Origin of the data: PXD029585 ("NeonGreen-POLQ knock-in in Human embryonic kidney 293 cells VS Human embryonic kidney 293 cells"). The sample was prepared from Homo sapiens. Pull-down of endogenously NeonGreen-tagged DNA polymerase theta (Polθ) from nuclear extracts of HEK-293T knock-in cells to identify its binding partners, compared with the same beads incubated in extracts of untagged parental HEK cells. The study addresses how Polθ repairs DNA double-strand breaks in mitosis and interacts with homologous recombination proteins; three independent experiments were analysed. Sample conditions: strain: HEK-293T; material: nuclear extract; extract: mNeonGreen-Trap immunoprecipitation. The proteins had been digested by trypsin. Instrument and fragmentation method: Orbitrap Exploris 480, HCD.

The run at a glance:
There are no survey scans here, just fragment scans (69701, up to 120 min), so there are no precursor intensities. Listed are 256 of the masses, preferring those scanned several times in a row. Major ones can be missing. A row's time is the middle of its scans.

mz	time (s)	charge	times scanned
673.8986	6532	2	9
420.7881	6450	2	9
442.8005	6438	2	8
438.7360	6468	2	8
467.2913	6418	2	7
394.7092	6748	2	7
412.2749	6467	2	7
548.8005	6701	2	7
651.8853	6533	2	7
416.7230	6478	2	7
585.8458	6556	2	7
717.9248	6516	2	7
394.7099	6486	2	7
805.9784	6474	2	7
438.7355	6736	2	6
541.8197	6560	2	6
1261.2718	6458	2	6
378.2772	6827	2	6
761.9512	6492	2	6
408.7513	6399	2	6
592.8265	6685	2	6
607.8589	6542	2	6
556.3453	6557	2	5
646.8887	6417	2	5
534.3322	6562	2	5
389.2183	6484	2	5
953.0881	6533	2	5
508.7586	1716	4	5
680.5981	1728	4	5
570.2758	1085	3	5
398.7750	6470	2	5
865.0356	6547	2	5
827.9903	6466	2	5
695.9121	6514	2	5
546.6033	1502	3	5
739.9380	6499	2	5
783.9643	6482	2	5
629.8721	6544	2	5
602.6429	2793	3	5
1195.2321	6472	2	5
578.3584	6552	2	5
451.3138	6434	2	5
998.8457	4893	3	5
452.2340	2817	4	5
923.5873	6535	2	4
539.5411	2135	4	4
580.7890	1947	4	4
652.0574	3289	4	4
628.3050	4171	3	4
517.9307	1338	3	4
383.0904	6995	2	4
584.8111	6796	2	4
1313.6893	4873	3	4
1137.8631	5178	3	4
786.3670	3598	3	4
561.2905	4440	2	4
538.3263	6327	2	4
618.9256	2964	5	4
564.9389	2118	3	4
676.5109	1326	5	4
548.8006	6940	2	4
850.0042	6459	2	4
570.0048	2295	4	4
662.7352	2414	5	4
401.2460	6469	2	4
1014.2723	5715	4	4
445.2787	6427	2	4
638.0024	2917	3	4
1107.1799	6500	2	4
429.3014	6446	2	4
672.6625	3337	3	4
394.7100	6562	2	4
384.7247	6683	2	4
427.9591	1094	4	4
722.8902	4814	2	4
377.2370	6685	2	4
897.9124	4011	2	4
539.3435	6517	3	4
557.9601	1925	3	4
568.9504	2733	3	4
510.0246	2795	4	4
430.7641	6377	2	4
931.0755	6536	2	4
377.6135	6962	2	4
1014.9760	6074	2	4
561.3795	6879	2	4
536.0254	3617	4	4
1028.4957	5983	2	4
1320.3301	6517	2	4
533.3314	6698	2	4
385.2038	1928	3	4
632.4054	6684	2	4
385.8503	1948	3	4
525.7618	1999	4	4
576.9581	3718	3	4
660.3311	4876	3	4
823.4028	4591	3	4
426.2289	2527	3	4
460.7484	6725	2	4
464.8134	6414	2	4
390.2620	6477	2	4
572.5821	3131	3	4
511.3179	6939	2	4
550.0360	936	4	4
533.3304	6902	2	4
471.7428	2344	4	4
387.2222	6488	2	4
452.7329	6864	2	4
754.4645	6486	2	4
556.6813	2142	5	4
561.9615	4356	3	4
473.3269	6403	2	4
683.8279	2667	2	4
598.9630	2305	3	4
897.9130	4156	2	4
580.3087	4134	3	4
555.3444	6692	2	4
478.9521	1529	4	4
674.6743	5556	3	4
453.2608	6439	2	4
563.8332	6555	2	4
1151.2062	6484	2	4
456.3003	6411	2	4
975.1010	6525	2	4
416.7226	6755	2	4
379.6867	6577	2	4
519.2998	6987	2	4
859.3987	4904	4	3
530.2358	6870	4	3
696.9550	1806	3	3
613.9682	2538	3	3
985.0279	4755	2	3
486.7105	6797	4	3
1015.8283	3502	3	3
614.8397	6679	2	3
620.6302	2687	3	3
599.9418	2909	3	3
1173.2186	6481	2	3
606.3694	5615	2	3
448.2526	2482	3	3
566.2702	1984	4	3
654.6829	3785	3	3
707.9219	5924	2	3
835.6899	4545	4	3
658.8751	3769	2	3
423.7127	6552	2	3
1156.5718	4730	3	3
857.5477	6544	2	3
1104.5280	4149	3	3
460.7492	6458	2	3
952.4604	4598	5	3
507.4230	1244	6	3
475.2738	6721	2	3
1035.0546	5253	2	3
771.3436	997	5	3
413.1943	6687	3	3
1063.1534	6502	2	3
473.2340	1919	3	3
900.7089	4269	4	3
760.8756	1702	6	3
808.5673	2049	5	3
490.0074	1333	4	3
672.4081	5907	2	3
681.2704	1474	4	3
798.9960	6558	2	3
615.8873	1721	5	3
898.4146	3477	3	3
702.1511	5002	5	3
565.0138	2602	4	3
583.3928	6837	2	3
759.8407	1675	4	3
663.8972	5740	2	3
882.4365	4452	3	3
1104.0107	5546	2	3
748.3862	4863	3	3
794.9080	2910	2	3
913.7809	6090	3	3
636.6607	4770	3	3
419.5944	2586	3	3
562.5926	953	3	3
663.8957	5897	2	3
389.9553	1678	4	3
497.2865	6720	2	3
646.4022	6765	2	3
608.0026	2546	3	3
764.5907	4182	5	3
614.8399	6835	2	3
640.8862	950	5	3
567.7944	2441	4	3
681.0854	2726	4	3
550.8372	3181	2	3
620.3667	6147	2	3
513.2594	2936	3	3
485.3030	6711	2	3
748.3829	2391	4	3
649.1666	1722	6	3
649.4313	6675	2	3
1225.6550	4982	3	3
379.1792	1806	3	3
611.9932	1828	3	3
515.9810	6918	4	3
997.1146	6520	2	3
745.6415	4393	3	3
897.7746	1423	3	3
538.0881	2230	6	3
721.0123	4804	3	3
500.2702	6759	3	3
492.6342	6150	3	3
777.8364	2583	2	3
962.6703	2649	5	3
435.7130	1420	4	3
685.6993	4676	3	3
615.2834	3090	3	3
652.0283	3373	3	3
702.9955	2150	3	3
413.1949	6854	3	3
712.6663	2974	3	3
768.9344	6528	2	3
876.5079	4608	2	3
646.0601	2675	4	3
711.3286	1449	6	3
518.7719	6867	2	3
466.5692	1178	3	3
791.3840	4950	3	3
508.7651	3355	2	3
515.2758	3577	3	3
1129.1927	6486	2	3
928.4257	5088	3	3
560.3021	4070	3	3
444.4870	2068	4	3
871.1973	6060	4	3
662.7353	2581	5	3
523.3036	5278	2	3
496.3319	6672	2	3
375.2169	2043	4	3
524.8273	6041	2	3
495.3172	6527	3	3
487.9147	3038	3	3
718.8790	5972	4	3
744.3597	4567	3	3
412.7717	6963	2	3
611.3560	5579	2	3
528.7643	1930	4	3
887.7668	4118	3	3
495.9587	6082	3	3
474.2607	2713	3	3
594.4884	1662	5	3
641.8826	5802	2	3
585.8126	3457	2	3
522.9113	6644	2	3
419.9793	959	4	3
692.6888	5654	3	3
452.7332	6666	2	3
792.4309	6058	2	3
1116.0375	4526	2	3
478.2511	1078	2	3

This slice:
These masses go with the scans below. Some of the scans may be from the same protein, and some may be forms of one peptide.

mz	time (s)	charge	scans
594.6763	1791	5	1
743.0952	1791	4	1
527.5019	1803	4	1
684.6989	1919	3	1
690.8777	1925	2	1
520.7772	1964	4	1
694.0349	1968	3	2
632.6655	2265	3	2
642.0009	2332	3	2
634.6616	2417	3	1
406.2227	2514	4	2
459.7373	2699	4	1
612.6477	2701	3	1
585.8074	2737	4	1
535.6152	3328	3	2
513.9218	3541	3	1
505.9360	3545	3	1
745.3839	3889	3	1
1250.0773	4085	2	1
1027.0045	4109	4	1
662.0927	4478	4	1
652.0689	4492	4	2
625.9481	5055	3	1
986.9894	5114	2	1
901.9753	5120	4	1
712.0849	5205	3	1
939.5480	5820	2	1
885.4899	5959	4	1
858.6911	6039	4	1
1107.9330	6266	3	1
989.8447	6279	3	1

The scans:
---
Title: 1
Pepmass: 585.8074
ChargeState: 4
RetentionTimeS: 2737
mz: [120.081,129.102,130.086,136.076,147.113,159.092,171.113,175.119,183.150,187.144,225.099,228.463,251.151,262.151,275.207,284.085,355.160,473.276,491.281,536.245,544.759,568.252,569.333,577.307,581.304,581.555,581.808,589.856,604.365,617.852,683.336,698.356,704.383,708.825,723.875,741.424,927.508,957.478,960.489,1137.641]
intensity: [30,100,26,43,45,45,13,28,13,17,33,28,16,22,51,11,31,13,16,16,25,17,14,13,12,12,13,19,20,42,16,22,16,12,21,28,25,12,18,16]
Possible peptides: {"QGDVYRQGTTPPIWHLTDKK": 0.90}
From: Double-stranded RNA-specific adenosine deaminase (ADAR, P55265)
Explained peaks:
129.102 → y1-H2O
275.207 → y2
147.113 → y1
159.092 → imm(W)
136.076 → imm(Y)
617.852 → y10^2+
741.424 → y6
130.086 → y1-NH3
544.759 → b10-H2O^2+
927.508 → y7
698.356 → b13-H2O^2+
604.365 → y5
251.151 → internal-HL
1137.641 → y9
491.281 → y4
581.808 → precursor-NH3^4+ M+1
473.276 → y4-H2O
581.304 → precursor-H2O^4+
581.555 → precursor-NH3^4+
284.085 → b3-NH3

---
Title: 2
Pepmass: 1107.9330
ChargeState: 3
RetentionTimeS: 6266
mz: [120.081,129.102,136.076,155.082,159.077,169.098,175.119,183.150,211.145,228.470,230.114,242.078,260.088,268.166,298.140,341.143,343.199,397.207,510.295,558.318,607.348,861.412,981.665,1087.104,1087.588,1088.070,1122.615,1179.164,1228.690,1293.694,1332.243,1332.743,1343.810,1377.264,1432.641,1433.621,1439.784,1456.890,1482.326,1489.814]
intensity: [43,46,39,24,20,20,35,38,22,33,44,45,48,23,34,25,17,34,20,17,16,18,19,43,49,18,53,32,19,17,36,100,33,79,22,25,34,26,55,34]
Possible peptides: {"DGSVPLPAEVLAGGCAGGSQVIFTNPLEIVK[+14.0157]IR": 0.20, "DGSVPLPAEVLAGGCAGGSQVIFTNPLE[+14.0157]IVKIR": 0.15}
From: Electrogenic aspartate/glutamate antiporter SLC25A12, mitochondrial (SLC25A12, O75746), if the peptide is right
Explained peaks (first sequence):
1377.264 → y27^2+
1482.326 → y29^2+
1122.615 → y22^2+
260.088 → b3
242.078 → b3-H2O
1087.104 → y21^2+
120.081 → imm(F)
183.150 → internal-PL-CO
175.119 → y1
397.207 → internal-PAEV
298.140 → internal-PAE
1343.810 → y11
1179.164 → y23^2+
1456.890 → y12
341.143 → b4-H2O
211.145 → internal-PL
510.295 → internal-PAEVL
169.098 → internal-PA
1228.690 → y24^2+
607.348 → internal-PLPAEV

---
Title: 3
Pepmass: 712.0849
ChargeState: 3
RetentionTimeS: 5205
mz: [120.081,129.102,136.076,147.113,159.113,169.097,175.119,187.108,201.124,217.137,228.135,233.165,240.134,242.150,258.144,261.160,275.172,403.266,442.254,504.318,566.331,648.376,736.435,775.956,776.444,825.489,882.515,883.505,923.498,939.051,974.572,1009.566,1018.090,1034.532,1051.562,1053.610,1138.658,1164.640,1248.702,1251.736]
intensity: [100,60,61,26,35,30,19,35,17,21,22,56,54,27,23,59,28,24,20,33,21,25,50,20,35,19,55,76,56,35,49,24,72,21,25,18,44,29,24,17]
Possible peptides: {"VSALNVLRDLGIFGLYKGAK": 0.99}
From: Electrogenic aspartate/glutamate antiporter SLC25A12, mitochondrial (SLC25A12, O75746)
Explained peaks:
120.081 → imm(F)
883.505 → y8
1018.090 → y19^2+
136.076 → imm(Y)
129.102 → y1-H2O
261.160 → internal-IF
233.165 → internal-IF-CO
882.515 → y16^2+
240.134 → b3-H2O
736.435 → y7
974.572 → y18^2+
1138.658 → b11
159.113 → a2
776.444 → b15-NH3^2+
187.108 → b2
939.051 → y17^2+
169.097 → b2-H2O
275.172 → y3
147.113 → y1
403.266 → y4
258.144 → b3
228.135 → internal-LN
566.331 → y5
775.956 → y14^2+
442.254 → y8^2+
825.489 → y15^2+
1053.610 → y10
1251.736 → b12
201.124 → y2-NH3

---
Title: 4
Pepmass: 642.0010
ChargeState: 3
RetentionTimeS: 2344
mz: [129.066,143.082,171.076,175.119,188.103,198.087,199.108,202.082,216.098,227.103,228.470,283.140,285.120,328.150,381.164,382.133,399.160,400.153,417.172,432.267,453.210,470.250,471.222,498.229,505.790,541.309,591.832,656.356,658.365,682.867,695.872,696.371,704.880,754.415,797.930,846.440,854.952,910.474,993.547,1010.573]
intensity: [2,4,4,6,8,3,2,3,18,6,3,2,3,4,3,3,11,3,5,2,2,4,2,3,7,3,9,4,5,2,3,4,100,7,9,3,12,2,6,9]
Possible peptides: {"NTNSVPETAPAAIPET[+27.9949]KR": 0.90}
From: Double-stranded RNA-specific adenosine deaminase (ADAR, P55265)
Explained peaks:
704.880 → y13^2+
216.098 → b2
854.952 → y16^2+
399.160 → b4-H2O
591.832 → y11^2+
797.930 → y15^2+
1010.573 → y9
188.103 → a2
754.415 → y14^2+
505.790 → y9^2+
175.119 → y1
227.103 → internal-PE
993.547 → y9-NH3
417.172 → b4
658.365 → y5
328.150 → internal-PET
143.082 → internal-AA
696.371 → y13-NH3^2+
656.356 → y12^2+
498.229 → b5-H2O
541.309 → y10^2+
695.872 → y13-H2O^2+
400.153 → b4-NH3
846.440 → y16-NH3^2+
202.082 → internal-NS
198.087 → b2-H2O
199.108 → internal-PE-CO

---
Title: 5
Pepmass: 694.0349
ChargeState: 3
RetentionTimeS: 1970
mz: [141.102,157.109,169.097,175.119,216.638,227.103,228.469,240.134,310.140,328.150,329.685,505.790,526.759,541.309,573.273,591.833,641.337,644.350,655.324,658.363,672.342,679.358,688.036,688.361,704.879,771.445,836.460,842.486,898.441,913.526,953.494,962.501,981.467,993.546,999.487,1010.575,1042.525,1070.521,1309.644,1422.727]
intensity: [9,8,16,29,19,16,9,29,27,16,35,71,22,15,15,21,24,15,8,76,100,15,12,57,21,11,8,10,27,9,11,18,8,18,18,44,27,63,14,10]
Compared with scan 4, this peptide measures about 156.10 Da heavier. Recurring here: that scan's y1, y5, y9, y9^2+, y10^2+, y11^2+ and y13^2+. Shifted by that mass: that scan's b4 to 573.273 (b5 here).
Possible peptides: {"RNTNSVPETAPAAIPET[+27.9949]KR": 0.85}
From: Double-stranded RNA-specific adenosine deaminase (ADAR, P55265)
Explained peaks:
672.342 → b6
658.363 → y5
505.790 → y9^2+
1070.521 → b10
688.361 → precursor-NH3^3+
1010.575 → y9
329.685 → y5^2+
175.119 → y1
240.134 → internal-APA
898.441 → b8
641.337 → y5-NH3
526.759 → b10-H2O^2+
704.879 → y13^2+
591.833 → y11^2+
216.638 → y3^2+
993.546 → y9-NH3
999.487 → b9
962.501 → y18^2+
227.103 → internal-PE
169.097 → internal-AP
644.350 → a6
573.273 → b5
541.309 → y10^2+
1309.644 → b13
688.036 → precursor-H2O^3+
953.494 → b18^2+
771.445 → y6
1422.727 → b14
842.486 → y7
141.102 → internal-AP-CO
913.526 → y8
655.324 → b13^2+
157.109 → y1-H2O
981.467 → b9-H2O

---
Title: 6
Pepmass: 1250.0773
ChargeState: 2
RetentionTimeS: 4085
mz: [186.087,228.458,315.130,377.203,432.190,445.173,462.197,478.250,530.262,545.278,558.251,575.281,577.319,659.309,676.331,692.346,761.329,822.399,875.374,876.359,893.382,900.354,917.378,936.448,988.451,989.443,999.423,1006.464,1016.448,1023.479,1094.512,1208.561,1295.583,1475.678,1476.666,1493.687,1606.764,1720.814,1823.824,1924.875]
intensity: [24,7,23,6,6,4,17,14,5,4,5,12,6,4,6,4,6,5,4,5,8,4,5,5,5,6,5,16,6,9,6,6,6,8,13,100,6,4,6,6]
Possible peptides: {"NAEFLTCNIPTSNASNNMVTTEK": 0.99}
From: Double-stranded RNA-specific adenosine deaminase (ADAR, P55265)
Explained peaks:
1493.687 → y14
186.087 → b2
315.130 → b3
462.197 → b4
1006.464 → b9
478.250 → y4
1476.666 → b14
575.281 → b5
1023.479 → y9
1475.678 → y14-H2O
893.382 → b8
1295.583 → y12
577.319 → y5
1924.875 → y18
676.331 → b6
989.443 → b9-NH3
1823.824 → y17
432.190 → internal-LTCN
1606.764 → y15
761.329 → b7-H2O
377.203 → y3
1208.561 → y11
1094.512 → y10
558.251 → b5-NH3
822.399 → y7
936.448 → y8
876.359 → b8-NH3
988.451 → b9-H2O
1720.814 → y16
659.309 → b6-NH3
875.374 → b8-H2O
445.173 → b4-NH3

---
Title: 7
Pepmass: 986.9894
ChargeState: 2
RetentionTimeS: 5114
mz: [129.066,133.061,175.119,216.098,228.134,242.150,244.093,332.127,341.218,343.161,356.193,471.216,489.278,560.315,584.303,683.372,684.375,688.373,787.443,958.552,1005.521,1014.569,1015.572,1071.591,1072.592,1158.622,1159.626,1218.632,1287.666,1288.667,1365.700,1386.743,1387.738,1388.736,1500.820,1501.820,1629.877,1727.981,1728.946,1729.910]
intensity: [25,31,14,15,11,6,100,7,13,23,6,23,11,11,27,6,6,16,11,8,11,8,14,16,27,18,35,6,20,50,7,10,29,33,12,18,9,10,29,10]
Possible peptides: {"ICDYLFNVSDSSALNLAK": 0.60}
From: Double-stranded RNA-specific adenosine deaminase (ADAR, P55265), if the peptide is right
Explained peaks:
1005.521 → y10
332.127 → b3
1365.700 → y13
1218.632 → y12

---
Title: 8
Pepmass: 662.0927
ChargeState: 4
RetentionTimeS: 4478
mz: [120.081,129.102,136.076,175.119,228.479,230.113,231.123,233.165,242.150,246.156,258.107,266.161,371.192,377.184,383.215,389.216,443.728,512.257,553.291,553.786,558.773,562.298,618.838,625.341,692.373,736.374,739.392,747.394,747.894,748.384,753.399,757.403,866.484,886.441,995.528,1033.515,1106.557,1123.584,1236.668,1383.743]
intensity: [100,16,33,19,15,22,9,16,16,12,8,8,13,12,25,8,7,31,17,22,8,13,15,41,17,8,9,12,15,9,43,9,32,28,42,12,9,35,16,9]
Possible peptides: {"KHLNYTEFTQFLQELQLEHAR": 0.99}
From: Electrogenic aspartate/glutamate antiporter SLC25A12, mitochondrial (SLC25A12, O75746)
Explained peaks:
120.081 → imm(F)
753.399 → y6
995.528 → y8
625.341 → y5
1123.584 → y9
136.076 → imm(Y)
866.484 → y7
512.257 → y4
886.441 → b7
383.215 → y3
230.113 → internal-TQ
553.786 → y9-NH3^2+
175.119 → y1
553.291 → y9-H2O^2+
692.373 → y11^2+
1236.668 → y10
242.150 → internal-LQ
618.838 → y10^2+
747.894 → y12-NH3^2+
562.298 → y9^2+
371.192 → internal-LQE
1033.515 → b8
377.184 → internal-FTQ
747.394 → y12-H2O^2+
246.156 → y2
1383.743 → y11
757.403 → b6
739.392 → b6-H2O
1106.557 → y9-NH3
258.107 → internal-QE
736.374 → y6-NH3
558.773 → b9-H2O^2+
389.216 → internal-QFL
266.161 → b2
443.728 → b7^2+

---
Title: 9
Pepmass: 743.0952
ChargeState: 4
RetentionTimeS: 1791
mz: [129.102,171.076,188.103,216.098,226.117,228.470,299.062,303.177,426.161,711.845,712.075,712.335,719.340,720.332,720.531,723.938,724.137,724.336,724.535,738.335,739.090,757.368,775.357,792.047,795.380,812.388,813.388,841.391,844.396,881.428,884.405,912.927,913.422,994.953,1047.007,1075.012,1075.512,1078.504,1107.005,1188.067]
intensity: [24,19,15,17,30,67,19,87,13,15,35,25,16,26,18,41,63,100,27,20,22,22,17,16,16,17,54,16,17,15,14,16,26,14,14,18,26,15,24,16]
Possible peptides: {"QSTGSAPQGPAYHGVNRTDEM[+15.9949]LHTDQR": 0.90}
From: AT-rich interactive domain-containing protein 1A (ARID1A, O14497)
Explained peaks:
303.177 → y2
813.388 → y21^3+
226.117 → internal-GPA
1075.512 → y19-CH4SO^2+ M+1
913.422 → y15^2+ M+1
1107.005 → y19^2+
738.335 → y19^3+
1075.012 → y19-CH4SO^2+
216.098 → b2
844.396 → y14^2+
912.927 → y15^2+
719.340 → y18^3+
1078.504 → y18^2+
188.103 → a2

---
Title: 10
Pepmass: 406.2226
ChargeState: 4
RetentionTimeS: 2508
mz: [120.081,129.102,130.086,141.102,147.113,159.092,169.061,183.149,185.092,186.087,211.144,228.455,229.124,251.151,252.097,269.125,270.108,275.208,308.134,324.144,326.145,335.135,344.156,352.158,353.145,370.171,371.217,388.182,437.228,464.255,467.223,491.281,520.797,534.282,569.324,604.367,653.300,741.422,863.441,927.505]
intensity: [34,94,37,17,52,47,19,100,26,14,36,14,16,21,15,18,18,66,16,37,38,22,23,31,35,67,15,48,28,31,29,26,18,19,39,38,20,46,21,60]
Compared with scan 1, the neutral mass is about 718.34 Da lighter. Recurring here: scan 1's y1, y2, y4, y5, y6 and y7.
Possible peptides: {"QGTTPPIWHLTDKK": 0.99}
From: Double-stranded RNA-specific adenosine deaminase (ADAR, P55265)
Explained peaks:
183.149 → internal-PI-CO
129.102 → y1-H2O
370.171 → b4-H2O
275.208 → y2
927.505 → y7
147.113 → y1
388.182 → b4
159.092 → imm(W)
741.422 → y6
569.324 → y9^2+
604.367 → y5
324.144 → internal-WH
130.086 → y1-NH3
211.144 → internal-PI
464.255 → y7^2+
467.223 → b5-H2O
437.228 → internal-IWH
491.281 → y4
863.441 → b8-H2O
251.151 → internal-HL
169.061 → b2-NH3
534.282 → internal-PIWH
520.797 → y8^2+
269.125 → b3-H2O
270.108 → b3-NH3
371.217 → y6^2+
186.087 → b2

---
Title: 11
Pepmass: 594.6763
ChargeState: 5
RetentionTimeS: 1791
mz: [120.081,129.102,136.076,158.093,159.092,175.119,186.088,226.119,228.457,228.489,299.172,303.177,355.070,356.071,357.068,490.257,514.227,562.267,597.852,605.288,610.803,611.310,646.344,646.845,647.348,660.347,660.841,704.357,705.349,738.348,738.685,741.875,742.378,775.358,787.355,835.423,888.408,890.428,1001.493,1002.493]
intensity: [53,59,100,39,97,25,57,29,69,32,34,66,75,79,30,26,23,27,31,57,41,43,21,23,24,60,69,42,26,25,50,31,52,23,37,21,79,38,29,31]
Possible peptides: {"QSTGSAPQGPAYHGVNRTDEM[+15.9949]LHTDQR": 0.60}
From: AT-rich interactive domain-containing protein 1A (ARID1A, O14497), if the peptide is right
Explained peaks:
136.076 → imm(Y)
303.177 → y2
738.685 → y19^3+ M+1
158.093 → y1-NH3
738.348 → y19^3+
175.119 → y1
514.227 → b6-H2O

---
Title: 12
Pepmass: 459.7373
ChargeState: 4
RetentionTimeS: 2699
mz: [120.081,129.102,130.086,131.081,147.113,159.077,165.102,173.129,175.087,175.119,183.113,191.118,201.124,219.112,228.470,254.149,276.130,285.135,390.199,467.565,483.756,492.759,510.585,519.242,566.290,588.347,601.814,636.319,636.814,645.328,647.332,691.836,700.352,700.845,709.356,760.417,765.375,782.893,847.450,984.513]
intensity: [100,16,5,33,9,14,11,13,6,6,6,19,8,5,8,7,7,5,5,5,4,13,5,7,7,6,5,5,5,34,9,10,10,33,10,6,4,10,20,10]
Possible peptides: {"ISAFQSAFHSIKENEK": 0.99}
From: Cell division cycle-associated protein 2 (CDCA2, Q69YH5)
Explained peaks:
120.081 → imm(F)
645.328 → y11^2+
700.845 → y12-NH3^2+
131.081 → internal-SA-CO
847.450 → y7
191.118 → internal-AF-CO
129.102 → y1-H2O
159.077 → internal-SA
173.129 → a2
492.759 → y8^2+
709.356 → y12^2+
700.352 → y12-H2O^2+
984.513 → y8
782.893 → y13^2+
147.113 → y1
647.332 → y5
201.124 → b2
519.242 → y4
566.290 → y9^2+
760.417 → y6
183.113 → b2-H2O
130.086 → y1-NH3
390.199 → y3
636.814 → y11-NH3^2+
601.814 → y10^2+
636.319 → y11-H2O^2+
219.112 → internal-AF
285.135 → internal-FH
483.756 → y8-H2O^2+

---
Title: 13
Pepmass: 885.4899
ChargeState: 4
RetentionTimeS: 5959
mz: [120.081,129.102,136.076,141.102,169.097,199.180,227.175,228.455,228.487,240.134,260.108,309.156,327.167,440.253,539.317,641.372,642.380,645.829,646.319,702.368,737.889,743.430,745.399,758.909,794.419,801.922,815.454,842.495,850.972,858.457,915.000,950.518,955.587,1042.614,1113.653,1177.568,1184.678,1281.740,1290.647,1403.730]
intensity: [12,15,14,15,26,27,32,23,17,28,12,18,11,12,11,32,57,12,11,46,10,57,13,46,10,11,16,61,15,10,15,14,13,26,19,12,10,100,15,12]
Possible peptides: {"LLLADENGHVGGLNLLAAGAMAGVPAASLVTPADVIK": 0.90}
From: Electrogenic aspartate/glutamate antiporter SLC25A12, mitochondrial (SLC25A12, O75746)
Explained peaks:
1281.740 → y13
842.495 → y8
642.380 → y6
743.430 → y7
758.909 → b15^2+
702.368 → b14^2+
227.175 → b2
641.372 → y13^2+
240.134 → internal-PAA
199.180 → a2
169.097 → internal-PA
1042.614 → y10
1113.653 → y11
815.454 → b16^2+
915.000 → b19^2+
850.972 → b17^2+
129.102 → y1-H2O
141.102 → internal-PA-CO
950.518 → b20^2+
955.587 → y9
440.253 → internal-PAASL
260.108 → internal-GAM
1403.730 → b14
327.167 → internal-PAAS
539.317 → internal-PAASLV
1184.678 → y12

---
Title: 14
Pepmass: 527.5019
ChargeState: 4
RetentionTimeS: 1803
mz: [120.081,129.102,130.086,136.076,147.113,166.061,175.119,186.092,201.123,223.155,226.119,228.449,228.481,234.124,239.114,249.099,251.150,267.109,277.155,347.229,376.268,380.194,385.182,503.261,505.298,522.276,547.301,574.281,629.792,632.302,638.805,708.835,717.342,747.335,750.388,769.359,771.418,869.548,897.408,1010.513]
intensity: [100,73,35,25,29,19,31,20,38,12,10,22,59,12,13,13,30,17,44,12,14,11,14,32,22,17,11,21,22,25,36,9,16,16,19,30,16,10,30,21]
Possible peptides: {"DLLRHDPDLHM[+15.9949]HQGYDK picked at isotope +1": 0.60}
From: Cell division cycle-associated protein 2 (CDCA2, Q69YH5), if the peptide is right
Explained peaks:
129.102 → y1-H2O
201.123 → a2
130.086 → y1-NH3
147.113 → y1
136.076 → imm(Y)
750.388 → b6
747.335 → y6

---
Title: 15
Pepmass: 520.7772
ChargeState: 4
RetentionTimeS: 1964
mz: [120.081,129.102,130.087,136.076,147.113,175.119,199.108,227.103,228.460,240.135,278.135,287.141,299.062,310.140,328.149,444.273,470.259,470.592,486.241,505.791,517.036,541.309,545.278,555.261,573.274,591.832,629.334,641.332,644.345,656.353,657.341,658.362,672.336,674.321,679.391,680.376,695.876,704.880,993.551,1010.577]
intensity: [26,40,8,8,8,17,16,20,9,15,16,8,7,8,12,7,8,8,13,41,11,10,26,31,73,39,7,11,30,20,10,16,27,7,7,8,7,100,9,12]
Same neutral mass as scan 5, in a different charge state and at about the same time. The peaks in common include that scan's b6, y1, y5, y9, y9^2+, y10^2+, y11^2+ and y13^2+.
Possible peptides: {"RNTNSVPETAPAAIPET[+27.9949]KR": 0.85}
From: Double-stranded RNA-specific adenosine deaminase (ADAR, P55265)
Explained peaks:
704.880 → y13^2+
573.274 → b5
505.791 → y9^2+
591.832 → y11^2+
555.261 → b5-H2O
672.336 → b6
656.353 → y12^2+
227.103 → internal-PE
175.119 → y1
658.362 → y5
278.135 → b5-H2O^2+
199.108 → internal-PE-CO
240.135 → internal-APA
486.241 → b4
1010.577 → y9
641.332 → y5-NH3
541.309 → y10^2+
993.551 → y9-NH3
287.141 → b5^2+
470.592 → y13^3+ M+1
470.259 → y13^3+
695.876 → y13-H2O^2+

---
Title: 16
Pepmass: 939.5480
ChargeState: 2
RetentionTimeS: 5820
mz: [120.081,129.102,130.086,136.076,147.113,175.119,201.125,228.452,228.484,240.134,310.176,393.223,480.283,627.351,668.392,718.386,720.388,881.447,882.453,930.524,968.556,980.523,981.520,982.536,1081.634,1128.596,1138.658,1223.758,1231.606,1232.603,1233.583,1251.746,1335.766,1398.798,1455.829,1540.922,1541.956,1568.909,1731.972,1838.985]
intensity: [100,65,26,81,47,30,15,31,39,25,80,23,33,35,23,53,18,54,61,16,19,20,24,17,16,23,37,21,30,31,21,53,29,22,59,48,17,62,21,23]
Compared with scan 3, this peptide measures about 256.15 Da lighter. Recurring here: scan 3's b11, b12 and y1. Moved by the same mass: that scan's y5 to 310.176 (y2 here), y7 to 480.283 (y4 here), y8 to 627.351 (y5 here).
Possible peptides: {"VSALNVLRDLGIFGLYK": 0.99}
From: Electrogenic aspartate/glutamate antiporter SLC25A12, mitochondrial (SLC25A12, O75746)
Explained peaks:
120.081 → imm(F)
136.076 → imm(Y)
310.176 → y2
129.102 → y1-H2O
1568.909 → b15
1455.829 → b14
1251.746 → b12
1540.922 → a15
147.113 → y1
1138.658 → b11
627.351 → y5
480.283 → y4
130.086 → y1-NH3
240.134 → b3-H2O
1398.798 → b13
1731.972 → b16
968.556 → b9
1081.634 → b10

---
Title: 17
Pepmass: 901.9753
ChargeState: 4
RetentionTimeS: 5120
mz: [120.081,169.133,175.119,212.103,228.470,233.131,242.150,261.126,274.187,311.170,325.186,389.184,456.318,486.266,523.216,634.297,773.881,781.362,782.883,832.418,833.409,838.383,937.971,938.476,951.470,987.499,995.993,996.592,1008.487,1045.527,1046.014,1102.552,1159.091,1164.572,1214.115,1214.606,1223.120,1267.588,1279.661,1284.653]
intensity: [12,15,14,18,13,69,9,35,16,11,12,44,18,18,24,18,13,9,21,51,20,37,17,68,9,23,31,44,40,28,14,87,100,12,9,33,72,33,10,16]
Possible peptides: {"RQGPPHINHDDPSLVPNVPYFDLPAGLMAPLVK": 0.90}
From: Calcium homeostasis endoplasmic reticulum protein (CHERP, Q8IWX8)
Explained peaks:
832.418 → b15^2+
996.592 → y10
1267.588 → b11
523.216 → internal-PYFD
987.499 → b18^2+
782.883 → b14^2+
634.297 → b11^2+
456.318 → y4
937.971 → b17^2+
773.881 → b14-H2O^2+
120.081 → imm(F)
311.170 → internal-VPN
242.150 → internal-AGL

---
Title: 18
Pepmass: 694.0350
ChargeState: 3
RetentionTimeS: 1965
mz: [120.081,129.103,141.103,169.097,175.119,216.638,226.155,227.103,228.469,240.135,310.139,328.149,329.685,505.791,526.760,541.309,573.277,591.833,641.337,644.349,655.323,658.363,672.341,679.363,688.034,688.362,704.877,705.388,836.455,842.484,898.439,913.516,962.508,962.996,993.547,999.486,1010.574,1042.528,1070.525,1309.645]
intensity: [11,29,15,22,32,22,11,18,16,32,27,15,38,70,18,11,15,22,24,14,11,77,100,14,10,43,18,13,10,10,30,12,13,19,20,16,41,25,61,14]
Same precursor as scan 5 and at about the same time. Shared peaks include that scan's y7, y8, y9, y9^2+, y10^2+, y11^2+, y13^2+ and y18^2+.
Possible peptides: {"RNTNSVPETAPAAIPET[+27.9949]KR": 0.85}
From: Double-stranded RNA-specific adenosine deaminase (ADAR, P55265)
Explained peaks:
672.341 → b6
658.363 → y5
505.791 → y9^2+
1070.525 → b10
688.362 → precursor-NH3^3+
1010.574 → y9
329.685 → y5^2+
175.119 → y1
240.135 → internal-APA
898.439 → b8
1042.528 → a10
641.337 → y5-NH3
591.833 → y11^2+
169.097 → internal-AP
993.547 → y9-NH3
227.103 → internal-PE
704.877 → y13^2+
526.760 → b10-H2O^2+
999.486 → b9
141.103 → internal-AP-CO
573.277 → b5
644.349 → a6
1309.645 → b13
962.508 → y18^2+
913.516 → y8
655.323 → b13^2+
541.309 → y10^2+
688.034 → precursor-H2O^3+
842.484 → y7

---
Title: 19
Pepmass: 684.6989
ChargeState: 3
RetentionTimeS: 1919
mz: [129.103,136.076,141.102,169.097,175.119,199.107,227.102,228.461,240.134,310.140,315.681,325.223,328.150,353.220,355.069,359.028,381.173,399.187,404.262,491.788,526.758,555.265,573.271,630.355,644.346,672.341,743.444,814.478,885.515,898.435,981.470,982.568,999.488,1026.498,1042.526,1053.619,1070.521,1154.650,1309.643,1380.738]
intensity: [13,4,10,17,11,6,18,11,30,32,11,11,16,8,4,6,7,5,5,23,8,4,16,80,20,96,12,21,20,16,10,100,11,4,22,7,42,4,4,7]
Against scan 15, this peptide measures about 28.00 Da lighter. Shared peaks include scan 15's b5, b6 and y1. Shifted by that mass, divided by the ion's charge: that scan's y5 to 630.355, y9 to 982.568, y9^2+ to 491.788.
Possible peptides: {"RNTNSVPETAPAAIPETKR": 0.99}
From: Double-stranded RNA-specific adenosine deaminase (ADAR, P55265)
Explained peaks:
982.568 → y9
672.341 → b6
630.355 → y5
1070.521 → b10
310.140 → internal-PET-H2O
240.134 → internal-APA
491.788 → y9^2+
1042.526 → a10
814.478 → y7
644.346 → a6
885.515 → y8
227.102 → internal-PE
169.097 → internal-AP
328.150 → internal-PET
573.271 → b5
898.435 → b8
743.444 → y6
175.119 → y1
999.488 → b9
315.681 → y5^2+
981.470 → b9-H2O
141.102 → internal-AP-CO
526.758 → b10-H2O^2+
353.220 → internal-PAAI
1380.738 → y13
199.107 → internal-PE-CO
404.262 → y3
399.187 → internal-PETA
1309.643 → b13
1154.650 → y11
555.265 → b5-H2O

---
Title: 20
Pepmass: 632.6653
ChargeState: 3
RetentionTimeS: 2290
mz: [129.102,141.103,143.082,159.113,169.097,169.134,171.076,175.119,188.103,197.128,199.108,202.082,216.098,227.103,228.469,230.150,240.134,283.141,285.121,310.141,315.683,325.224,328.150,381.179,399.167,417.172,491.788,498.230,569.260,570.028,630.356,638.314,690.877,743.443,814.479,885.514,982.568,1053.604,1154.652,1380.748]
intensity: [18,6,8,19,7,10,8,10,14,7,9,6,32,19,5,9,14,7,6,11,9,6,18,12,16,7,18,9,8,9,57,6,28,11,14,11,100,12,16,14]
Relative to scan 4, the neutral mass is about 28.01 Da lighter. Recurring here: scan 4's b2, b4 and y1. Shifted by that mass, divided by the ion's charge: scan 4's y5 to 630.356, y9 to 982.568, y9^2+ to 491.788, y13^2+ to 690.877.
Possible peptides: {"NTNSVPETAPAAIPETKR": 0.99}
From: Double-stranded RNA-specific adenosine deaminase (ADAR, P55265)
Explained peaks:
982.568 → y9
630.356 → y5
216.098 → b2
690.877 → y13^2+
227.103 → internal-PE
328.150 → internal-PET
491.788 → y9^2+
1154.652 → y11
1380.748 → y13
188.103 → a2
814.479 → y7
240.134 → internal-APA
1053.604 → y10
743.443 → y6
885.514 → y8
310.141 → internal-PET-H2O
175.119 → y1
169.134 → internal-VP-CO
498.230 → b5-H2O
199.108 → internal-PE-CO
315.683 → y5^2+
230.150 → internal-TK
143.082 → internal-AA
417.172 → b4
169.097 → internal-AP
197.128 → internal-VP
141.103 → internal-AP-CO
202.082 → internal-NS

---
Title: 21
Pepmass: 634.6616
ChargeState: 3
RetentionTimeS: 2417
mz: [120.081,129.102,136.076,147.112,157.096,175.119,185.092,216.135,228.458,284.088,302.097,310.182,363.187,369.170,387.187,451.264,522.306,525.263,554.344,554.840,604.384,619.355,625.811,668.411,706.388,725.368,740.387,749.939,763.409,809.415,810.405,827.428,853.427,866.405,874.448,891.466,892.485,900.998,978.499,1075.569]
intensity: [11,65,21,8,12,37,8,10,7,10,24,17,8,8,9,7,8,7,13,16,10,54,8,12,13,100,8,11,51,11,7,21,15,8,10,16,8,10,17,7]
Possible peptides: {"KSPLAQDSPSQGSPALYR": 0.99}
From: Cell division cycle-associated protein 2 (CDCA2, Q69YH5)
Explained peaks:
619.355 → y5
763.409 → y7
175.119 → y1
827.428 → b8
136.076 → imm(Y)
310.182 → y5^2+
978.499 → y9
891.466 → y8
706.388 → y6
157.096 → b3^2+
809.415 → b8-H2O
216.135 → b2
874.448 → y8-NH3
740.387 → b7
185.092 → internal-SP
522.306 → y4
451.264 → y3
1075.569 → y10
810.405 → b8-NH3
525.263 → internal-PLAQD

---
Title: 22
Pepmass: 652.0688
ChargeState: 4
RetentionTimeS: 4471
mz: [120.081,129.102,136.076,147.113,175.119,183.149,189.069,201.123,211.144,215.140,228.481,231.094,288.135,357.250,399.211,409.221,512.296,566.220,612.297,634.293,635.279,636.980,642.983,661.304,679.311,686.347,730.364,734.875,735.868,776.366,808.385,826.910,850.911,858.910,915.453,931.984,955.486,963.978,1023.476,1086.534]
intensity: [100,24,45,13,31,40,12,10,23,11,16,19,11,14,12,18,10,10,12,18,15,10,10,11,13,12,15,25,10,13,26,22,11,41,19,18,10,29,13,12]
Possible peptides: {"MGFTELPLTGSTFHDQIAM[+15.9949]LSHR": 0.99}
From: a variant or close relative of Double-stranded RNA-specific adenosine deaminase (ADAR, P55265)
Explained peaks:
120.081 → imm(F)
858.910 → y15^2+
183.149 → internal-LP-CO
175.119 → y1
963.978 → y17^2+
808.385 → y14^2+
211.144 → internal-LP
826.910 → y15-CH4SO^2+
915.453 → y16^2+
931.984 → y17-CH4SO^2+
730.364 → y6
679.311 → b6
776.366 → b7
189.069 → b2
1086.534 → y9
399.211 → y3
612.297 → y10^2+
215.140 → internal-LT
661.304 → b6-H2O
642.983 → y17^3+
566.220 → b5
512.296 → y4
201.123 → internal-LS

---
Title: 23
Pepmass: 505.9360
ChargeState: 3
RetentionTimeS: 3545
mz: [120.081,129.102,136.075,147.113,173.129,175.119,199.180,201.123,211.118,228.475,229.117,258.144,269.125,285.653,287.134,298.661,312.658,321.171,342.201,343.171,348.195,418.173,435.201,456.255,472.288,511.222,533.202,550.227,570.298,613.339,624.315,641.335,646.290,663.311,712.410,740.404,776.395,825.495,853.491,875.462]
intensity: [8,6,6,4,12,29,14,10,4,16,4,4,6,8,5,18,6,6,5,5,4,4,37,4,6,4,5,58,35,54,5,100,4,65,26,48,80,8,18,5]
Possible peptides: {"ARDINAVLIDMER": 0.99}
From: Double-stranded RNA-specific adenosine deaminase (ADAR, P55265)
Explained peaks:
641.335 → b6
776.395 → y6
663.311 → y5
550.227 → y4
613.339 → a6
740.404 → b7
435.201 → y3
570.298 → b5
175.119 → y1
712.410 → a7
853.491 → b8
201.123 → internal-DI-CO
285.653 → b5^2+
825.495 → a8
312.658 → b6-NH3^2+
321.171 → b6^2+
343.171 → b3
287.134 → y2-NH3
875.462 → y7
533.202 → y4-NH3
342.201 → internal-LID
456.255 → b4
229.117 → internal-DI
646.290 → y5-NH3
211.118 → b2-NH3
418.173 → y3-NH3

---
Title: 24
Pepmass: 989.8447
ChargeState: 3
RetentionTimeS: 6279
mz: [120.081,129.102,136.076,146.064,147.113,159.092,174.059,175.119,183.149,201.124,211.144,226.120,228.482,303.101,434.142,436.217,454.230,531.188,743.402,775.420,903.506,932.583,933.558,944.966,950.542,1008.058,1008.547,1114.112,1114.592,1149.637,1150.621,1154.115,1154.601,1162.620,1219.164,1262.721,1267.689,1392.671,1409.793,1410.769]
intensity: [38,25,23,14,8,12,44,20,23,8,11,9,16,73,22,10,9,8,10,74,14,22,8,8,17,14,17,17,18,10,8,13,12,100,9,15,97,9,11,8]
Possible peptides: {"[+42.0106]-MEMPLPPDDQELRNVIDKLAQFVAR": 0.90}
From: Calcium homeostasis endoplasmic reticulum protein (CHERP, Q8IWX8)
Explained peaks:
1162.620 → y20^2+
1267.689 → y22^2+
303.101 → b2
174.059 → b1
120.081 → imm(F)
183.149 → internal-PL-CO
434.142 → b3
175.119 → y1
950.542 → y16^2+
1008.058 → y17^2+
146.064 → a1
1154.115 → y20-NH3^2+
211.144 → internal-PL
1219.164 → y21^2+
531.188 → b4
Probably co-isolated: PDENIFLFVPNLIGYAR [z=2] - y8 903.506, y10 1149.637, y11 1262.721, y12 1409.793

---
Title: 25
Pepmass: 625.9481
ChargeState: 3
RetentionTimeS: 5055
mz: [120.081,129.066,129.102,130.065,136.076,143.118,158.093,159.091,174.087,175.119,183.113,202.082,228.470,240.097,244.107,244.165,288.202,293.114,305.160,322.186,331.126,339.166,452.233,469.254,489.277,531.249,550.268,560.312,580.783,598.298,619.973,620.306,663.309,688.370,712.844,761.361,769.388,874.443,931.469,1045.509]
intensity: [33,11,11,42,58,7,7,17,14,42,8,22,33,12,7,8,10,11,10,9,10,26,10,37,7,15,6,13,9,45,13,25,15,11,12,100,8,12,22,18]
Possible peptides: {"NSEGWEQNGLYEFFR": 0.99}
From: Calcium homeostasis endoplasmic reticulum protein (CHERP, Q8IWX8)
Explained peaks:
761.361 → y5
136.076 → imm(Y)
598.298 → y4
175.119 → y1
469.254 → y3
120.081 → imm(F)
202.082 → b2
931.469 → y7
1045.509 → y8
159.091 → imm(W)
174.087 → a2
874.443 → y6
293.114 → internal-YE
305.160 → y2-NH3
452.233 → y3-NH3
331.126 → b3
322.186 → y2
158.093 → y1-NH3
244.107 → internal-GW

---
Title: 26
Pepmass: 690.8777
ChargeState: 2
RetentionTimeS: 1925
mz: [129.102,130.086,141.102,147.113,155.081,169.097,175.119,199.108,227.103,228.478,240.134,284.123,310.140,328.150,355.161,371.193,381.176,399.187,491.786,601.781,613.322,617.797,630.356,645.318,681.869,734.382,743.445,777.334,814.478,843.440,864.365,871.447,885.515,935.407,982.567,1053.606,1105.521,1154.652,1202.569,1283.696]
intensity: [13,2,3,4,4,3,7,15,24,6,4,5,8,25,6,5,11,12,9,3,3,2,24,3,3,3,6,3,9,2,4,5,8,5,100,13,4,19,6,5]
Relative to scan 20, the neutral mass is about 515.23 Da lighter. Shared peaks include scan 20's y5, y6, y7, y8, y9, y9^2+, y10 and y11.
Possible peptides: {"PETAPAAIPETKR": 0.99}
From: Double-stranded RNA-specific adenosine deaminase (ADAR, P55265)
Explained peaks:
982.567 → y9
328.150 → b3
227.103 → b2
630.356 → y5
1154.652 → y11
199.108 → a2
1053.606 → y10
399.187 → b4
381.176 → b4-H2O
491.786 → y9^2+
814.478 → y7
310.140 → b3-H2O
885.515 → y8
175.119 → y1
743.445 → y6
371.193 → a4
1283.696 → y12
240.134 → internal-APA
681.869 → precursor-H2O^2+
169.097 → internal-AP
141.102 → internal-AP-CO

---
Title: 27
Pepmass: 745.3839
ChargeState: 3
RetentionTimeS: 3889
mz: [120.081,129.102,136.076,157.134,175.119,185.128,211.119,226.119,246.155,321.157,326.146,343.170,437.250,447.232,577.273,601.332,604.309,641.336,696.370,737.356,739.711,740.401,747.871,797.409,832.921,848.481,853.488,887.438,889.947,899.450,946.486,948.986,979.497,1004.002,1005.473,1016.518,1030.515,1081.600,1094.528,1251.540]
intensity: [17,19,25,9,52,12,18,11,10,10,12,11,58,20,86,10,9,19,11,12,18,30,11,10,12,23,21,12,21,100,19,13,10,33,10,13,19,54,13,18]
Compared with scan 23, the neutral mass is about 718.34 Da heavier. Shared peaks include that scan's b3, b6, b7, b8 and y1.
Possible peptides: {"ARDINAVLIDMERQGDVYR": 0.99}
From: Double-stranded RNA-specific adenosine deaminase (ADAR, P55265)
Explained peaks:
899.450 → b16^2+
577.273 → y9^2+
437.250 → y3
1081.600 → b10
175.119 → y1
1004.002 → y17^2+
740.401 → b7
136.076 → imm(Y)
889.947 → y15^2+
853.488 → b8
447.232 → y7^2+
641.336 → b6
1030.515 → b18^2+
946.486 → y16^2+
739.711 → precursor-NH3^3+
211.119 → b2-NH3
1251.540 → y10-NH3
948.986 → b17^2+
326.146 → b3-NH3
832.921 → y14^2+
737.356 → y6
343.170 → b3
747.871 → y12^2+
1005.473 → y8-NH3
797.409 → y13^2+
321.157 → y2-NH3

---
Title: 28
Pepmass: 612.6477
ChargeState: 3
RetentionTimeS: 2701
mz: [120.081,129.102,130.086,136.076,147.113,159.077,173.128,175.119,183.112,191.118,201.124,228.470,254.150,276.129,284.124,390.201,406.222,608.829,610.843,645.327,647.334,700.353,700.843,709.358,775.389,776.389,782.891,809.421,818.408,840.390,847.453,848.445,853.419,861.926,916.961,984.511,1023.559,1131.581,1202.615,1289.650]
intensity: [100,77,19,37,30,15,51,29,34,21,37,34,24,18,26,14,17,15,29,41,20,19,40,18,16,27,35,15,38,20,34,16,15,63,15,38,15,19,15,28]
Same neutral mass as scan 12, in a different charge state and at about the same time. Shared peaks include that scan's y1, y3, y5, y7, y8, y11^2+, y12^2+ and y13^2+.
Possible peptides: {"ISAFQSAFHSIKENEK": 0.99}
From: Cell division cycle-associated protein 2 (CDCA2, Q69YH5)
Explained peaks:
120.081 → imm(F)
129.102 → y1-H2O
861.926 → y15^2+
173.128 → a2
645.327 → y11^2+
700.843 → y12-NH3^2+
984.511 → y8
818.408 → y14^2+
201.124 → b2
782.891 → y13^2+
183.112 → b2-H2O
847.453 → y7
147.113 → y1
1289.650 → y11
254.150 → b3-H2O
647.334 → y5
1131.581 → y9
130.086 → y1-NH3
700.353 → y12-H2O^2+
709.358 → y12^2+
1202.615 → y10
853.419 → y15-NH3^2+
159.077 → internal-SA
390.201 → y3

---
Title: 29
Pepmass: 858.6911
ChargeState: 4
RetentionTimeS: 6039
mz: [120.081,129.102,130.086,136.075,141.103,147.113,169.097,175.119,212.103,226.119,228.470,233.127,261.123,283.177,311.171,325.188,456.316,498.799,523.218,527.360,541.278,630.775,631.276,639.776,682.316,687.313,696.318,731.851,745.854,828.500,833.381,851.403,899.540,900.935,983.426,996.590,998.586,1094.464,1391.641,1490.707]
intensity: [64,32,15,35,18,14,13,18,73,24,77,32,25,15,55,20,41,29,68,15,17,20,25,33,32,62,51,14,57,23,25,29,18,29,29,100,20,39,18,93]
Compared with scan 17, this peptide measures about 173.14 Da lighter. Recurring here: that scan's y4 and y10. Moved by the same mass, divided by the ion's charge: that scan's b11 to 1094.464 (b10 here), b14^2+ to 696.318 (b13^2+ here), b15^2+ to 745.854 (b14^2+ here), b17^2+ to 851.403 (b16^2+ here), b18^2+ to 900.935 (b17^2+ here).
Possible peptides: {"[-17.0265]-QGPPHINHDDPSLVPNVPYFDLPAGLMAPLVK": 0.90}
From: Calcium homeostasis endoplasmic reticulum protein (CHERP, Q8IWX8)
Explained peaks:
996.590 → y10
1490.707 → b14
212.103 → internal-PN
523.218 → internal-PYFD
120.081 → imm(F)
687.313 → b13-H2O^2+
745.854 → b14^2+
311.171 → internal-VPN
696.318 → b13^2+
456.316 → y4
1094.464 → b10
136.075 → imm(Y)
639.776 → b12^2+
129.102 → y1-H2O
233.127 → internal-PY-CO
900.935 → b17^2+
498.799 → y10^2+
851.403 → b16^2+
631.276 → b12-NH3^2+
261.123 → internal-PY
226.119 → internal-PAG
828.500 → y8
630.775 → b12-H2O^2+
1391.641 → b13
899.540 → y9
141.103 → internal-PA-CO
541.278 → internal-PAGLMA
130.086 → y1-NH3
527.360 → y5
147.113 → y1
169.097 → internal-PA

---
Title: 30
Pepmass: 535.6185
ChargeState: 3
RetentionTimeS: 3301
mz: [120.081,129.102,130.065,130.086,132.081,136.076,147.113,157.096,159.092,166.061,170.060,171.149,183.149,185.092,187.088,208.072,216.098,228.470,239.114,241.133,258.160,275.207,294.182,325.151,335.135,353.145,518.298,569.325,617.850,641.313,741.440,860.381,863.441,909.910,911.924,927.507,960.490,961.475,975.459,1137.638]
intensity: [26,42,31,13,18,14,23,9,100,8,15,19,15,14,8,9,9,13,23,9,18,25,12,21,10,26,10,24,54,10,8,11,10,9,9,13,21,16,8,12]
Against scan 10, the neutral mass is about 17.03 Da lighter. The peaks in common include that scan's y1, y2, y7 and y9^2+.
Possible peptides: {"[-17.0265]-QGTTPPIWHLTDKK": 0.90}
From: Double-stranded RNA-specific adenosine deaminase (ADAR, P55265)
Explained peaks:
159.092 → imm(W)
617.850 → y10^2+
129.102 → y1-H2O
353.145 → b4-H2O
275.207 → y2
569.325 → y9^2+
147.113 → y1
927.507 → y7
130.086 → y1-NH3
1137.638 → y9

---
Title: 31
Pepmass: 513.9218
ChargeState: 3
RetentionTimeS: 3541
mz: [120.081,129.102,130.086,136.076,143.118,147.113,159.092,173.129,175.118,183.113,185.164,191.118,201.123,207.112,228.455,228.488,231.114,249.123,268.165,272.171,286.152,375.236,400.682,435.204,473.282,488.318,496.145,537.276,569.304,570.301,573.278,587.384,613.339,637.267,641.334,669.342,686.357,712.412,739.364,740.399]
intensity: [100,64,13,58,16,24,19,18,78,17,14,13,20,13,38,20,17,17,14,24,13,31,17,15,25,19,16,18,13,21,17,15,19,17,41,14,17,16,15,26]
Possible peptides: {"ARDINAVLIDMER and an aluminium ion in place of three protons (+23.958 Da), position not fixed by the fragments": 0.40}
From: Double-stranded RNA-specific adenosine deaminase (ADAR, P55265), if the peptide is right
Explained peaks:
175.118 → y1
641.334 → b6
740.399 → b7
570.301 → b5
613.339 → a6
400.682 → y6^2+
712.412 → a7
435.204 → y3
286.152 → y2-H2O

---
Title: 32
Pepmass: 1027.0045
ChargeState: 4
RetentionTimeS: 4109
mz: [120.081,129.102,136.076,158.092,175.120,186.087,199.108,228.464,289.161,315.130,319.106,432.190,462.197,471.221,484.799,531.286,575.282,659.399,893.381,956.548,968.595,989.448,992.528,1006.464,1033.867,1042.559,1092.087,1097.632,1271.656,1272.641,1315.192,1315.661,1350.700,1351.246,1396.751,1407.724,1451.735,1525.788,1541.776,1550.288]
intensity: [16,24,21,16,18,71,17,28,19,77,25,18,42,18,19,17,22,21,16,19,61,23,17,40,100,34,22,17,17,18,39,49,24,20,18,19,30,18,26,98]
Compared with scan 6, the neutral mass is about 1605.85 Da heavier. Recurring here: scan 6's b2, b3, b4, b5, b8 and b9.
Possible peptides: {"NAEFLTCNIPTSNASNNMVTTEKVENGQEPVIKLENR": 0.99}
From: Double-stranded RNA-specific adenosine deaminase (ADAR, P55265)
Explained peaks:
1033.867 → y28^3+
1550.288 → y28^2+
315.130 → b3
186.087 → b2
968.595 → y8
462.197 → b4
1006.464 → b9
1315.192 → y23^2+
1042.559 → y18^2+
1541.776 → y28-NH3^2+
319.106 → internal-TCN
1350.700 → y24^2+
989.448 → b9-NH3
1092.087 → y19^2+
575.282 → b5
289.161 → y2
1407.724 → y25^2+
484.799 → y8^2+
432.190 → internal-LTCN
1525.788 → y13
1396.751 → y12
471.221 → internal-PTSNA
175.120 → y1
1271.656 → y22^2+
531.286 → y4
199.108 → internal-PT
1097.632 → y9
893.381 → b8
120.081 → imm(F)
158.092 → a2

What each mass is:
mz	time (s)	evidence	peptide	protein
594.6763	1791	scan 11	QSTGSAPQGPAYHGVNRTDEM[+15.9949]LHTDQR (uncertain)	ARID1A, if the peptide is right
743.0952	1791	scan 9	QSTGSAPQGPAYHGVNRTDEM[+15.9949]LHTDQR	ARID1A
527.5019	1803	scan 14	DLLRHDPDLHM[+15.9949]HQGYDK picked at isotope +1 (uncertain)	CDCA2, if the peptide is right
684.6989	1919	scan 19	RNTNSVPETAPAAIPETKR	ADAR
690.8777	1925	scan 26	PETAPAAIPETKR	ADAR
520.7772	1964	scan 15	RNTNSVPETAPAAIPET[+27.9949]KR	ADAR
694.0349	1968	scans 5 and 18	RNTNSVPETAPAAIPET[+27.9949]KR	ADAR
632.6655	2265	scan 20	NTNSVPETAPAAIPETKR	ADAR
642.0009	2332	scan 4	NTNSVPETAPAAIPET[+27.9949]KR	ADAR
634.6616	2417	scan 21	KSPLAQDSPSQGSPALYR	CDCA2
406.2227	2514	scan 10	QGTTPPIWHLTDKK	ADAR
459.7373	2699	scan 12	ISAFQSAFHSIKENEK	CDCA2
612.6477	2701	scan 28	ISAFQSAFHSIKENEK	CDCA2
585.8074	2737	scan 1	QGDVYRQGTTPPIWHLTDKK	ADAR
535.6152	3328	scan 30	[-17.0265]-QGTTPPIWHLTDKK	ADAR
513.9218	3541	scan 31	ARDINAVLIDMER with an aluminium ion in place of three protons (+23.958 Da); the site is not settled (only a guess)	ADAR, if the peptide is right
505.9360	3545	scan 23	ARDINAVLIDMER	ADAR
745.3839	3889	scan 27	ARDINAVLIDMERQGDVYR	ADAR
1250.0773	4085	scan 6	NAEFLTCNIPTSNASNNMVTTEK	ADAR
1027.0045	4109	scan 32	NAEFLTCNIPTSNASNNMVTTEKVENGQEPVIKLENR	ADAR
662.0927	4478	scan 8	KHLNYTEFTQFLQELQLEHAR	SLC25A12
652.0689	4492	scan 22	MGFTELPLTGSTFHDQIAM[+15.9949]LSHR	a variant or close relative of ADAR
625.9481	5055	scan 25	NSEGWEQNGLYEFFR	CHERP
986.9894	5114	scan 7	ICDYLFNVSDSSALNLAK (uncertain)	ADAR, if the peptide is right
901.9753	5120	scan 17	RQGPPHINHDDPSLVPNVPYFDLPAGLMAPLVK	CHERP
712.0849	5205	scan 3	VSALNVLRDLGIFGLYKGAK	SLC25A12
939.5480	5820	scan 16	VSALNVLRDLGIFGLYK	SLC25A12
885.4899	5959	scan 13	LLLADENGHVGGLNLLAAGAMAGVPAASLVTPADVIK	SLC25A12
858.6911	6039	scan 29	[-17.0265]-QGPPHINHDDPSLVPNVPYFDLPAGLMAPLVK	CHERP
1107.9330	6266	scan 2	DGSVPLPAEVLAGGCAGGSQVIFTNPLEIVK[+14.0157]IR (only a guess)	SLC25A12, if the peptide is right
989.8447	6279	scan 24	[+42.0106]-MEMPLPPDDQELRNVIDKLAQFVAR	CHERP

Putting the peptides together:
- Scans 1, 4, 5, 6, 10, 15, 18, 19, 20, 22, 23, 26, 27, 30 and 32: 10 peptides of Double-stranded RNA-specific adenosine deaminase (ADAR, P55265) or of its close relatives. Scans 7 and 31 may belong here too.
- Scans 3, 8, 13 and 16: 4 peptides of Electrogenic aspartate/glutamate antiporter SLC25A12, mitochondrial (SLC25A12, O75746). These scans cover residues 143-163, 466-485 and 507-543 of its 678 residues. Scan 2 may belong here too.
- Scans 12, 21 and 28: 2 peptides of Cell division cycle-associated protein 2 (CDCA2, Q69YH5). These scans cover residues 119-136 and 145-160 of its 1023 residues. Scan 14 may belong here too.
- Scans 17, 24, 25 and 29: 4 peptides of Calcium homeostasis endoplasmic reticulum protein (CHERP, Q8IWX8). These scans cover residues 1-25, 628-660 and 704-718 of its 916 residues.